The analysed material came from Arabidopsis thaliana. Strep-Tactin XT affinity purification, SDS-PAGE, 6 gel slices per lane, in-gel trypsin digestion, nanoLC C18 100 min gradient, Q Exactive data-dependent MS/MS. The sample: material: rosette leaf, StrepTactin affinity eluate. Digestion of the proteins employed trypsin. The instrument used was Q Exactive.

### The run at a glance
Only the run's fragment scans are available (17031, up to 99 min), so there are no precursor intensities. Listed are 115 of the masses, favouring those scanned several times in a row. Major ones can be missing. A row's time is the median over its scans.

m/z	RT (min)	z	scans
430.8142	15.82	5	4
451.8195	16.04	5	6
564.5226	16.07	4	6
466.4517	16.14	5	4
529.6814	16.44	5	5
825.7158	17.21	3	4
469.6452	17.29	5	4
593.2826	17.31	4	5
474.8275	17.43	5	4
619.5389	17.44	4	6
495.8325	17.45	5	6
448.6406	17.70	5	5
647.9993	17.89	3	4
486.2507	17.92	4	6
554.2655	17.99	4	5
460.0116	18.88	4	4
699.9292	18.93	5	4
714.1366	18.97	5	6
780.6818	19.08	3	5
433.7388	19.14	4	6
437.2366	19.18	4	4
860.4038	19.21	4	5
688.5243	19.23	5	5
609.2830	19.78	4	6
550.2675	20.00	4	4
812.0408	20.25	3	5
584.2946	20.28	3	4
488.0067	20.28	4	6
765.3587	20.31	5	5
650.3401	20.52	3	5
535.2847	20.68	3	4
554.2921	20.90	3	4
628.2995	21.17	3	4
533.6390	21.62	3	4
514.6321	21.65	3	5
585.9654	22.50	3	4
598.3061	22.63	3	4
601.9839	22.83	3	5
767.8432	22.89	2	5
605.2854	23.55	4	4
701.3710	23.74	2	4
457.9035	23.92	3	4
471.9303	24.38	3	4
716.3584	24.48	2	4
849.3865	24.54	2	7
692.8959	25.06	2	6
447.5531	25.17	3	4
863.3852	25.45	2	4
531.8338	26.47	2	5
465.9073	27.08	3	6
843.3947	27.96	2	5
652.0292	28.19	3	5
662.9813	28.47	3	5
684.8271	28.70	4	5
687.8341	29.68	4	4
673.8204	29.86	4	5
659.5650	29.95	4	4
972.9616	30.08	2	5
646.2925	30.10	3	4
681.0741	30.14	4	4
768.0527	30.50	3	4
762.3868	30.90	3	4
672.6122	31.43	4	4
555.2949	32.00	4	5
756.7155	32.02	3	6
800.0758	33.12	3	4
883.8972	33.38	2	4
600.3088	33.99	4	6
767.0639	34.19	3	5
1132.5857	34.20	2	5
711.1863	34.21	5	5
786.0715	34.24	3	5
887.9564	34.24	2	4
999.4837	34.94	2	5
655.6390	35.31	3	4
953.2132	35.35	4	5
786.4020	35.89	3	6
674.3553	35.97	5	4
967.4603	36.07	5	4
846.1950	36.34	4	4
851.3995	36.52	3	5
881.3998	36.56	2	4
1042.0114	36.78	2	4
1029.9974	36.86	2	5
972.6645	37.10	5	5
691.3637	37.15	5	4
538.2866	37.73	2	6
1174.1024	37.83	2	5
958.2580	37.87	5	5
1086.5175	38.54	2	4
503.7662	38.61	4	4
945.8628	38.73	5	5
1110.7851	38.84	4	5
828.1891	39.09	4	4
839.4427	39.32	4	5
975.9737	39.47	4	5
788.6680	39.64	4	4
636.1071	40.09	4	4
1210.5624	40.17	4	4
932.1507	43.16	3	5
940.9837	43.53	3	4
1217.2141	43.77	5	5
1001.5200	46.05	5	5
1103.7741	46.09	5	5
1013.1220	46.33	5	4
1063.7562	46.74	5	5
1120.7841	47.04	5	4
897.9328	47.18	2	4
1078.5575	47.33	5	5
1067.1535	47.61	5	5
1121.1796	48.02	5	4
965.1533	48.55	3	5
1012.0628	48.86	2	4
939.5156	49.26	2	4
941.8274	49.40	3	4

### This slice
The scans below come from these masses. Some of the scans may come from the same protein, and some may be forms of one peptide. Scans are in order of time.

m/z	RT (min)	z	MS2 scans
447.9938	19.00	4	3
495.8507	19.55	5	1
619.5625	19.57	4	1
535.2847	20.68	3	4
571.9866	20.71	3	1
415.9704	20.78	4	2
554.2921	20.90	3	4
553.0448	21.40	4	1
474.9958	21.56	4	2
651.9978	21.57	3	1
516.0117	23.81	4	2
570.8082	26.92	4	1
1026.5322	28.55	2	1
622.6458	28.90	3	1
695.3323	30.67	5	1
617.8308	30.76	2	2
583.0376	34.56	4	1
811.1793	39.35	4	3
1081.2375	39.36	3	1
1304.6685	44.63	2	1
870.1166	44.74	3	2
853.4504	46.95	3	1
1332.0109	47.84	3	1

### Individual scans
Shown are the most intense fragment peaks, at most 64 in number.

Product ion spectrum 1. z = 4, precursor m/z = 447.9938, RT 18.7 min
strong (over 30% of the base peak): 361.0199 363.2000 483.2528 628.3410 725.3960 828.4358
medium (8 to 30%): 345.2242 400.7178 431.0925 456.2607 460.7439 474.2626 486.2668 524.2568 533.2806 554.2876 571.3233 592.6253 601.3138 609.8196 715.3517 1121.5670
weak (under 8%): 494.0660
Possible identities:
1) K[Carbamidomethyl]YHASAIHVPGPEVAR (prob. 40%)
2) KYH[Carbamidomethyl]ASAIHVPGPEVAR (prob. 20%)
3) [Carbamidomethyl]-KYHASAIHVPGPEVAR (prob. 15%)
Interpreted peaks for the first candidate: 725.3960 y7 | 828.4358 b7 | 628.3410 y6 | 363.2000 y7++ | 483.2528 b8++ | 609.8196 b11++ | 571.3233 y5 | 474.2626 y4 | 345.2242 y3 | 715.3517 b6 | 456.2607 y4-H2O | 601.3138 b11-NH3++ | 554.2876 y5-NH3

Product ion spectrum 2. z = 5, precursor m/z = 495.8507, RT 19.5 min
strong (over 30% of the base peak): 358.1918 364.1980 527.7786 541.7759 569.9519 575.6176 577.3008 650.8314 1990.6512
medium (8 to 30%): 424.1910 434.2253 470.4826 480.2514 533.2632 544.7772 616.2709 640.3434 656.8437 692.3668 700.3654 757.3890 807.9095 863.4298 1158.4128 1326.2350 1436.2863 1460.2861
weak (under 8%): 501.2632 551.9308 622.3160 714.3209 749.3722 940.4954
Possible identities:
1) SGQPYTVQTNVFAHGKGDREQR (prob. 90%)
Interpreted peaks: 650.8314 y11++ | 541.7759 y9++ | 577.3008 y10++ | 807.9095 y14++ | 757.3890 y13++ | 700.3654 y12++ | 434.2253 y11+++ | 533.2632 y9-NH3++ | 863.4298 y15-NH3++ | 616.2709 b6-H2O

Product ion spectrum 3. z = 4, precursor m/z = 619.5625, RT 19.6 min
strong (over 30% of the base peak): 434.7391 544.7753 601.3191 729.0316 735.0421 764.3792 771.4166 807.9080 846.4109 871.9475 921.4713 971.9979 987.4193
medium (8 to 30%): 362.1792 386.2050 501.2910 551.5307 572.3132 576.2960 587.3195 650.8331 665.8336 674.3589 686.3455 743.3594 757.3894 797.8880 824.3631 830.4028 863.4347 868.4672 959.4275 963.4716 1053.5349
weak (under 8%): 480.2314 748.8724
The same neutral mass as scan 2, at another charge and at about the same time. Recurring here: that scan's y11++, y13++ and y14++.
Possible identities:
1) SGQPYTVQTNVFAHGKGDREQR (prob. 90%)
Interpreted peaks: 971.9979 y17++ | 871.9475 y15++ | 807.9080 y14++ | 735.0421 y19+++ | 921.4713 y16++ | 1053.5349 y18++ | 551.5307 y19++++ | 757.3894 y13++ | 863.4347 y15-NH3++ | 650.8331 y11++ | 743.3594 y6-NH3 | 748.8724 y13-NH3++

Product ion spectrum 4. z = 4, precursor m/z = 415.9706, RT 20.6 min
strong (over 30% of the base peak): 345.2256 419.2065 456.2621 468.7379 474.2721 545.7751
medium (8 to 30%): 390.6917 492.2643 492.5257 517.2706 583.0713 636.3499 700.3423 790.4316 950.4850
Possible identities:
1) YH[Carbamidomethyl]ASAIHVPGPEVAR (prob. 35%)
2) [Carbamidomethyl]-YHASAIHVPGPEVAR (prob. 25%)
3) YHASAIH[Carbamidomethyl]VPGPEVAR (prob. 5%)
Interpreted peaks for the first candidate: 545.7751 b10++ | 419.2065 b7++ | 345.2256 y3 | 456.2621 y4-H2O | 474.2721 y4 | 468.7379 b8++ | 700.3423 b6 | 517.2706 b9++

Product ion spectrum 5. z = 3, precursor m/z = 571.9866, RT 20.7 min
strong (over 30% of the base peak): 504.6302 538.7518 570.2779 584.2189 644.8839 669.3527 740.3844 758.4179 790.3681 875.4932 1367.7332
Possible identities:
1) TKIKDFAAVAVGSNHR (prob. 90%)
Interpreted peaks: 740.3844 y7 | 570.2779 y5 | 669.3527 y6 | 875.4932 b8

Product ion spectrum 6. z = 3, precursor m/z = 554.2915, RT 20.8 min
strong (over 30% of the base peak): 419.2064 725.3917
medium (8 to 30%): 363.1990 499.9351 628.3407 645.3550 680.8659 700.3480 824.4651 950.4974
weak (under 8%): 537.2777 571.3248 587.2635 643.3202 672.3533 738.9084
Possible identities:
1) YHASAIH[Carbamidomethyl]VPGPEVAR (prob. 65%)
Interpreted peaks: 725.3917 y7 | 419.2064 b7++ | 680.8659 y13++ | 499.9351 y14+++ | 628.3407 y6 | 645.3550 y12++ | 824.4651 y8 | 363.1990 y7++ | 643.3202 b6 | 571.3248 y5 | 672.3533 y13-NH3++

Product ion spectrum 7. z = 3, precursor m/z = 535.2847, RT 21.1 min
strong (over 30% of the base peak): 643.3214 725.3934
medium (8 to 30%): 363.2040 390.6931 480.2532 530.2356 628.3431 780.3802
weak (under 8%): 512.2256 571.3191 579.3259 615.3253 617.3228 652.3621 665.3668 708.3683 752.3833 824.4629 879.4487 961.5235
Possible identities:
1) YHASAIHVPGPEVAR (prob. 99%)
Interpreted peaks: 725.3934 y7 | 643.3214 b6 | 390.6931 b7++ | 363.2040 y7++ | 628.3431 y6 | 780.3802 b7 | 530.2356 b5 | 824.4629 y8 | 571.3191 y5 | 615.3253 a6 | 708.3683 y7-NH3 | 752.3833 a7 | 961.5235 y9 | 512.2256 b5-H2O | 652.3621 y13++ | 879.4487 b8

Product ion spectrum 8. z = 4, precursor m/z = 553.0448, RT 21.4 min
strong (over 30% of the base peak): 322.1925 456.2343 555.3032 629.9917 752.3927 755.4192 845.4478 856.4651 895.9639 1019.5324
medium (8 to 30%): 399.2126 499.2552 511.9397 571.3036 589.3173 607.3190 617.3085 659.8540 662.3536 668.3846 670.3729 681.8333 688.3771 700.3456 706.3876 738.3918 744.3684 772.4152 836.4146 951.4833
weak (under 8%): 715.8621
Possible identities:
1) AHLPTSVNANGKYTSLVGHSR (prob. 99%)
Interpreted peaks: 456.2343 y4 | 1019.5324 y9 | 322.1925 b3 | 555.3032 y5 | 629.9917 y18+++ | 752.3927 y14++ | 755.4192 y7 | 856.4651 y8 | 895.9639 y17++ | 845.4478 y16++ | 589.3173 b6-H2O | 659.8540 y12++ | 399.2126 y3 | 668.3846 y6 | 607.3190 b6 | 706.3876 b7 | 499.2552 internal-PTSVN | 688.3771 b7-H2O | 738.3918 y7-NH3

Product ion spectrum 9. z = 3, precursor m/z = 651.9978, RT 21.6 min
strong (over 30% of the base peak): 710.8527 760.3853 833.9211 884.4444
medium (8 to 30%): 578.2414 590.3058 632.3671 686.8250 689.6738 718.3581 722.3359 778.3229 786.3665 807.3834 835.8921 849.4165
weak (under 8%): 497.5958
Possible identities:
1) SVTFVTKVEK[Carbamidomethyl]AEDDSNK (prob. 15%)
2) SVTFVTK[Carbamidomethyl]VEKAEDDSNK (prob. 15%)
3) SVTFVTKVE[Carbamidomethyl]KAEDDSNK (prob. 5%)
Interpreted peaks for the first candidate: 884.4444 y15++ | 710.8527 y12++ | 760.3853 y13++ | 833.9211 y14++ | 778.3229 y7 | 578.2414 y5

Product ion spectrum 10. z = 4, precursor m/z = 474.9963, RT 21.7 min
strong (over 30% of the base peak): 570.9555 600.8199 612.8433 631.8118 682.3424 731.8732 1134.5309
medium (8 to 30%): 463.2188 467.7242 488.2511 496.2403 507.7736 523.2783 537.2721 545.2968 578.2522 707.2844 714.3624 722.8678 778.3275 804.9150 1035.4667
Possible identities:
1) SVTFVTKVEKAEDDSNK (prob. 99%)
Interpreted peaks: 731.8732 y13++ | 682.3424 y12++ | 570.9555 y15+++ | 1134.5309 y10 | 631.8118 y11++ | 537.2721 y14+++ | 1035.4667 y9 | 778.3275 y7 | 722.8678 y13-H2O++ | 488.2511 y13+++ | 707.2844 y6 | 463.2188 y4 | 578.2522 y5

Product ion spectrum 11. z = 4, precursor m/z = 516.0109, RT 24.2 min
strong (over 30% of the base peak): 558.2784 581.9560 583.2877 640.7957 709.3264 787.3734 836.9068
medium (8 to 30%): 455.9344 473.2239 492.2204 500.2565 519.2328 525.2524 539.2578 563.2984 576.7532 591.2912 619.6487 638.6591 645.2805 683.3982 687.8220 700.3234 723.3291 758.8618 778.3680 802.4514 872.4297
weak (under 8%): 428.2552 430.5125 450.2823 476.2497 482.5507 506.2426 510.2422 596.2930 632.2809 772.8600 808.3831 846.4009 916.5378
Possible identities:
1) FGLAVGVHN[Deamidated]EEGRDEFRK (prob. 98%)
Interpreted peaks: 787.3734 y13++ | 709.3264 y11++ | 640.7957 y10++ | 581.9560 y15+++ | 558.2784 y14+++ | 836.9068 y14++ | 583.2877 y9++ | 638.6591 y17+++ | 872.4297 y15++ | 525.2524 y13+++ | 473.2239 y11+++ | 619.6487 y16+++ | 700.3234 y11-H2O++ | 778.3680 y13-H2O++ | 758.8618 y12++ | 450.2823 y3 | 632.2809 y10-NH3++ | 506.2426 y12+++ | 510.2422 y8-NH3++

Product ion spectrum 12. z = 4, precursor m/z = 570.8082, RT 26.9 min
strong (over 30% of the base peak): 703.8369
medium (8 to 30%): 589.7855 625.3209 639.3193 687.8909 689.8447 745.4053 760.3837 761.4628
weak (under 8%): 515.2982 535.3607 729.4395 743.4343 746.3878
Possible identities:
1) RPSSSFRESGSVEIPEFLKK (prob. 90%)
Interpreted peaks: 703.8369 b13++ | 761.4628 y6 | 639.3193 b12++ | 589.7855 b11++ | 760.3837 b14++ | 535.3607 y4

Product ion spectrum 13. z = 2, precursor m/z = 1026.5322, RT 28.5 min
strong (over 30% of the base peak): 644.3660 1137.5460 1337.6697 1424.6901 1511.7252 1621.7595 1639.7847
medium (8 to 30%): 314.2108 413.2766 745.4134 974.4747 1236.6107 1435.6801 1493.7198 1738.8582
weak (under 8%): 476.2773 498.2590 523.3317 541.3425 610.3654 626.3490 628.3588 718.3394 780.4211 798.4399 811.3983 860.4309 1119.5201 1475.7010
Possible identities:
1) VTIVQSSTVYNDTPATIDK (prob. 70%)
2) VTIVQSSTVYNDTPATLDK (prob. 25%)
Interpreted peaks for the first candidate: 1511.7252 y14 | 1137.5460 y10 | 1424.6901 y13 | 1639.7847 y15 | 644.3660 y6 | 1621.7595 y15-H2O | 1337.6697 y12 | 1236.6107 y11 | 1738.8582 y16 | 745.4134 y7 | 974.4747 y9 | 1493.7198 y14-H2O | 314.2108 b3 | 413.2766 b4 | 1119.5201 y10-H2O | 476.2773 y4 | 860.4309 y8 | 541.3425 b5 | 626.3490 y6-H2O | 798.4399 b8-H2O | 498.2590 internal-PATID | 610.3654 b6-H2O | 811.3983 y15-H2O++ | 523.3317 b5-H2O | 628.3588 b6

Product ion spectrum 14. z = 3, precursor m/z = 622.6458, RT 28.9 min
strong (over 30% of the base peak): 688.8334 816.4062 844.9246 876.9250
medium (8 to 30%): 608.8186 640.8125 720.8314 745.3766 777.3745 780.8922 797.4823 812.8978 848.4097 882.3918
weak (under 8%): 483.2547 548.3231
Possible identities:
1) LGAAIC[Carbamidomethyl]WENRM[Oxidation]PLYR (prob. 70%)
2) IGAAIC[Carbamidomethyl]WENRM[Oxidation]PLYR (prob. 25%)
Interpreted peaks for the first candidate: 844.9246 y14-CH4SO++ | 876.9250 y14++ | 688.8334 y10-CH4SO++ | 745.3766 y11-CH4SO++ | 720.8314 y10++ | 780.8922 y12-CH4SO++ | 777.3745 y11++ | 812.8978 y12++ | 848.4097 y13++ | 640.8125 y9++ | 608.8186 y9-CH4SO++ | 483.2547 y7++ | 548.3231 y4

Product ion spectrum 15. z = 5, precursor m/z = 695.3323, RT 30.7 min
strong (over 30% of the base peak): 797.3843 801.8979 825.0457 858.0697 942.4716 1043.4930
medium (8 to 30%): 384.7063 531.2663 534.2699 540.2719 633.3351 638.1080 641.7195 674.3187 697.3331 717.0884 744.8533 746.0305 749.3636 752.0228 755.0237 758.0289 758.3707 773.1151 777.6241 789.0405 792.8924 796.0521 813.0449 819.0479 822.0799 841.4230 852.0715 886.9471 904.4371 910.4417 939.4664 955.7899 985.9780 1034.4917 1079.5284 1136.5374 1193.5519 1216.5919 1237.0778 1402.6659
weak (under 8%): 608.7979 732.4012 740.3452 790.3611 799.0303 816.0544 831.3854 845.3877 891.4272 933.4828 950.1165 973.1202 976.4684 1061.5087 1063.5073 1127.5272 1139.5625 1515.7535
Possible identities:
1) YPIEHGIVNNWDDM[Oxidation]EKIWHHTFYNELR (prob. 90%)
Interpreted peaks: 942.4716 y7 | 841.4230 y6 | 1079.5284 y8 | 540.2719 y8++ | 531.2663 y8-H2O++ | 697.3331 b6 | 1216.5919 y9 | 1402.6659 y10 | 534.2699 internal-PIEHG | 886.9471 y13++ | 1515.7535 y11 | 608.7979 y9++

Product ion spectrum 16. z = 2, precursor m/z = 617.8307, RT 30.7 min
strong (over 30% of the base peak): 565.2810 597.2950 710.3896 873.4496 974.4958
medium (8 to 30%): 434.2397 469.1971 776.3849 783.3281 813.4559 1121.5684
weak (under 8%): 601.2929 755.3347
Possible identities:
1) IFTYLYSTAR (prob. 99%)
Interpreted peaks: 974.4958 y8 | 873.4496 y7 | 597.2950 y5 | 710.3896 y6 | 1121.5684 y9 | 434.2397 y4

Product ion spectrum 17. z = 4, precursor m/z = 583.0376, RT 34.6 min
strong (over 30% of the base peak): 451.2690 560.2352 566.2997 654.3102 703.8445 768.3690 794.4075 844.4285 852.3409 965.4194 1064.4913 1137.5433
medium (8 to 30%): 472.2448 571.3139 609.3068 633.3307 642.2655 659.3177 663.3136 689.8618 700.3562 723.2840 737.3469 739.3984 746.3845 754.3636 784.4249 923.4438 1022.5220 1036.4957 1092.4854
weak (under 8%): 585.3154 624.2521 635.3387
Possible identities:
1) SKGDGDYELVKDVEIDDYLR (prob. 99%)
Interpreted peaks: 566.2997 y4 | 1064.4913 b10 | 451.2690 y3 | 654.3102 b12++ | 794.4075 y6 | 768.3690 b14++ | 852.3409 b8 | 560.2352 b6 | 965.4194 b9 | 1137.5433 y9 | 703.8445 b13++ | 633.3307 y10++ | 723.2840 b7 | 923.4438 y7 | 472.2448 internal-KDVE | 663.3136 y5-H2O | 1022.5220 y8 | 739.3984 y12++ | 1036.4957 a10

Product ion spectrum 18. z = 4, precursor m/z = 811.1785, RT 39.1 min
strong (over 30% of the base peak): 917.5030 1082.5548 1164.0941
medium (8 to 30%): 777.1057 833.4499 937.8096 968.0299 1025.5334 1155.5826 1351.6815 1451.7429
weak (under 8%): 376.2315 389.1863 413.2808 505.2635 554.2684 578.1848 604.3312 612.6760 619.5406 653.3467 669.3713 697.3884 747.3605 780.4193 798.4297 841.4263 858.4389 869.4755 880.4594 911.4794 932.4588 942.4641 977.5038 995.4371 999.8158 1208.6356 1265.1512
Possible identities:
1) VTIVQSSTVYNDTPATIDKAEKYIVEAASK (prob. 90%)
Interpreted peaks: 917.5030 y17++ | 1164.0941 y21++ | 1082.5548 y20++ | 968.0299 y18++ | 1025.5334 y19++ | 1155.5826 y21-NH3++ | 833.4499 y15++ | 1208.6356 y11 | 798.4297 b8-H2O | 604.3312 y6 | 413.2808 b4 | 697.3884 b7-H2O | 505.2635 y5

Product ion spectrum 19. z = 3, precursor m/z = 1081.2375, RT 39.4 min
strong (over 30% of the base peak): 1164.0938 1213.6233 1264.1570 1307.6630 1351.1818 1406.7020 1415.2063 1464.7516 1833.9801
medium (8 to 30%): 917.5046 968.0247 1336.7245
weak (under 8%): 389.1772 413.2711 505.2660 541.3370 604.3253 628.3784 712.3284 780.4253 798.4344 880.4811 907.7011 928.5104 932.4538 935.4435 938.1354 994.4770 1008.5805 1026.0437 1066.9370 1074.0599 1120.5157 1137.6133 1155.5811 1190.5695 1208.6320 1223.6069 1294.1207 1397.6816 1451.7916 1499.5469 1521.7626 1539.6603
The same neutral mass as scan 18, at another charge and at about the same time. The peaks in common include that scan's b4, y5, y6, y11, y17++, y18++ and y21++.
Possible identities:
1) VTIVQSSTVYNDTPATIDKAEKYIVEAASK (prob. 99%)
Interpreted peaks: 1351.1818 y25++ | 1164.0938 y21++ | 1415.2063 y26++ | 1833.9801 y17 | 1406.7020 y26-NH3++ | 1307.6630 b12 | 1464.7516 y27++ | 1213.6233 y22++ | 1264.1570 y23++ | 917.5046 y17++ | 968.0247 y18++ | 1336.7245 y12 | 413.2711 b4 | 1208.6320 y11 | 1451.7916 y13 | 1074.0599 y20-NH3++ | 1137.6133 y10 | 1155.5811 y21-NH3++ | 604.3253 y6 | 880.4811 y8 | 505.2660 y5 | 541.3370 b5 | 1008.5805 y9 | 798.4344 b8-H2O | 628.3784 b6

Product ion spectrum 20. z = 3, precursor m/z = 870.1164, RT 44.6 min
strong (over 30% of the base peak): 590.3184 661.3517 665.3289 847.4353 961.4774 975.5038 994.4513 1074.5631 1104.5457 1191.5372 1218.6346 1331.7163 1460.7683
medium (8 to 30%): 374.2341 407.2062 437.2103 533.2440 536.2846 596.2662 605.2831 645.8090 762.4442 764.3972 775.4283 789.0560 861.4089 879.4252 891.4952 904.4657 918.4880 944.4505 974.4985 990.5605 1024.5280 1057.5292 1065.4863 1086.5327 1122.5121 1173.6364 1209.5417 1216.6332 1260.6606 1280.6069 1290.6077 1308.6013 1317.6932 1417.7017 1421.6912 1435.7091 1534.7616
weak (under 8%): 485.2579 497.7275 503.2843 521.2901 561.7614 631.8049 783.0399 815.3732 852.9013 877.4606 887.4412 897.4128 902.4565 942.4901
Possible identities:
1) LLPPGGQVEVDDAGSVINWASENLK (prob. 99%)
Interpreted peaks: 1074.5631 y9 | 961.4774 y8 | 661.3517 y6 | 847.4353 y7 | 590.3184 y5 | 1317.6932 y12 | 1173.6364 y10 | 1417.7017 b15-H2O | 536.2846 internal-PPGGQV | 1534.7616 b16 | 944.4505 y8-NH3 | 1435.7091 b15 | 1057.5292 y9-NH3 | 1260.6606 y11 | 891.4952 b9 | 374.2341 y3 | 990.5605 b10 | 762.4442 b8 | 503.2843 y4

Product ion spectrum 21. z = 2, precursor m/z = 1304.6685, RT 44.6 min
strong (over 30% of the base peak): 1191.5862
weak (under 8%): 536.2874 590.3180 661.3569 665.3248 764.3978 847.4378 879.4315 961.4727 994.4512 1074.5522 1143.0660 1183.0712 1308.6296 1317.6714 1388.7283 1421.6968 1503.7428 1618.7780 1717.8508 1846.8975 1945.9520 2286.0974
The same neutral mass as scan 20, in a different charge state and at about the same time. Recurring here: that scan's y5, y6, y7, y8, y9 and y12.
Possible identities:
1) LLPPGGQVEVDDAGSVINWASENLK (prob. 99%)
Interpreted peaks: 1191.5862 y23++ | 1183.0712 y23-NH3++ | 1846.8975 y17 | 1618.7780 y15 | 1388.7283 y13 | 1945.9520 y18 | 1503.7428 y14 | 1717.8508 y16 | 961.4727 y8 | 1143.0660 y22++ | 661.3569 y6 | 1317.6714 y12 | 590.3180 y5 | 1074.5522 y9 | 847.4378 y7 | 536.2874 internal-PPGGQV

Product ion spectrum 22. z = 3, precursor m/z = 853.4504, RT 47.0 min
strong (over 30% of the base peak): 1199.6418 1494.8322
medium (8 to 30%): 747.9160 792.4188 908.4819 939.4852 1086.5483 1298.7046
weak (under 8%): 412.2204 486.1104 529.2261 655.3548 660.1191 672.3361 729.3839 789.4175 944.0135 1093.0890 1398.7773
Possible identities:
1) ITC[Carbamidomethyl]PTVAGTYPVVLFFHGFYLR (prob. 90%)
Interpreted peaks: 1494.8322 y12 | 1199.6418 y9 | 1086.5483 y8 | 747.9160 y12++ | 1298.7046 y10 | 939.4852 y7 | 792.4188 y6 | 908.4819 y15++ | 655.3548 y5 | 944.0135 y16++ | 672.3361 b6

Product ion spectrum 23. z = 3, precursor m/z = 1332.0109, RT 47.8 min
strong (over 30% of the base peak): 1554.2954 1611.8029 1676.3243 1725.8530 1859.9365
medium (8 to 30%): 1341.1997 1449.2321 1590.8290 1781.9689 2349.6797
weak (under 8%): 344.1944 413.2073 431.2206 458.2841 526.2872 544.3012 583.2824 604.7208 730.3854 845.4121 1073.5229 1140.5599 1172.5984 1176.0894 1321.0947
Possible identities:
1) TVTEIVEDPLSEAFLAGSFKPGDTAFVVLDDTGNPSVR (prob. 90%)
Interpreted peaks: 1554.2954 y30++ | 1725.8530 y33++ | 1676.3243 y32++ | 1859.9365 b18 | 1611.8029 y31++ | 1449.2321 y28++ | 1341.1997 y26++ | 1590.8290 y15 | 431.2206 b4 | 845.4121 y8 | 1073.5229 y10 | 1172.5984 y11 | 730.3854 y7 | 526.2872 b5-H2O | 413.2073 b4-H2O | 544.3012 b5 | 344.1944 y3-NH3

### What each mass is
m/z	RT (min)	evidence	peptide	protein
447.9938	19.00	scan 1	K[Carbamidomethyl]YHASAIHVPGPEVAR (only a guess)	NIT1, if the peptide is right
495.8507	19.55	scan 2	SGQPYTVQTNVFAHGKGDREQR	XTH7
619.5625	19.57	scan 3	SGQPYTVQTNVFAHGKGDREQR	XTH7
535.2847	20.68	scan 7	YHASAIHVPGPEVAR	NIT1
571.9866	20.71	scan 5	TKIKDFAAVAVGSNHR	RFC4
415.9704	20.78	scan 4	YH[Carbamidomethyl]ASAIHVPGPEVAR (only a guess)	NIT1, if the peptide is right
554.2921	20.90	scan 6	YHASAIH[Carbamidomethyl]VPGPEVAR (uncertain)	NIT1, if the peptide is right
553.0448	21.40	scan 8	AHLPTSVNANGKYTSLVGHSR	chlorophyllase (A0A7G2DRS7)
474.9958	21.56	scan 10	SVTFVTKVEKAEDDSNK	NIT1
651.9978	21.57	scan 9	SVTFVTKVEK[Carbamidomethyl]AEDDSNK (only a guess)	NIT1, if the peptide is right
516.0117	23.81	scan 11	FGLAVGVHN[Deamidated]EEGRDEFRK	NIT1
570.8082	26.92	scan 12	RPSSSFRESGSVEIPEFLKK	FTSZ2-1
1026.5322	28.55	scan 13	VTIVQSSTVYNDTPATIDK (I or L uncertain)	NIT1 (or a close relative)
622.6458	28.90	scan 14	LGAAIC[Carbamidomethyl]WENRM[Oxidation]PLYR (I or L uncertain)	NIT1 (or a close relative)
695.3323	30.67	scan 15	YPIEHGIVNNWDDM[Oxidation]EKIWHHTFYNELR	ACT1 (or a close relative)
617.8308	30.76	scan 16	IFTYLYSTAR	PDK
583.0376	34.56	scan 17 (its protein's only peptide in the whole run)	SKGDGDYELVKDVEIDDYLR	At5g58330 (rests on one peptide)
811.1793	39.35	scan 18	VTIVQSSTVYNDTPATIDKAEKYIVEAASK	NIT1
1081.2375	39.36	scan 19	VTIVQSSTVYNDTPATIDKAEKYIVEAASK	NIT1
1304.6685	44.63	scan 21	LLPPGGQVEVDDAGSVINWASENLK	chlorophyllase (A0A7G2DRS7)
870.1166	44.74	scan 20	LLPPGGQVEVDDAGSVINWASENLK	chlorophyllase (A0A7G2DRS7)
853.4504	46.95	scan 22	ITC[Carbamidomethyl]PTVAGTYPVVLFFHGFYLR	chlorophyllase (A0A7G2DRS7)
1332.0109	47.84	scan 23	TVTEIVEDPLSEAFLAGSFKPGDTAFVVLDDTGNPSVR	CLPD

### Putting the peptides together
- Scans 7, 10, 11, 13, 14, 18 and 19: 6 peptides of Nitrilase 1 (NIT1, P32961). These scans cover residues 27-56, 77-109, 181-195 and 330-346 of its 346 residues. 2 of the peptides could also come from a close relative. Scans 1, 4, 6 and 9 may belong here too.
- Scans 8, 20, 21 and 22: 3 peptides of chlorophyllase (AT9943_LOCUS1703, A0A7G2DRS7). These scans cover residues 47-68 and 94-139 of its 666 residues.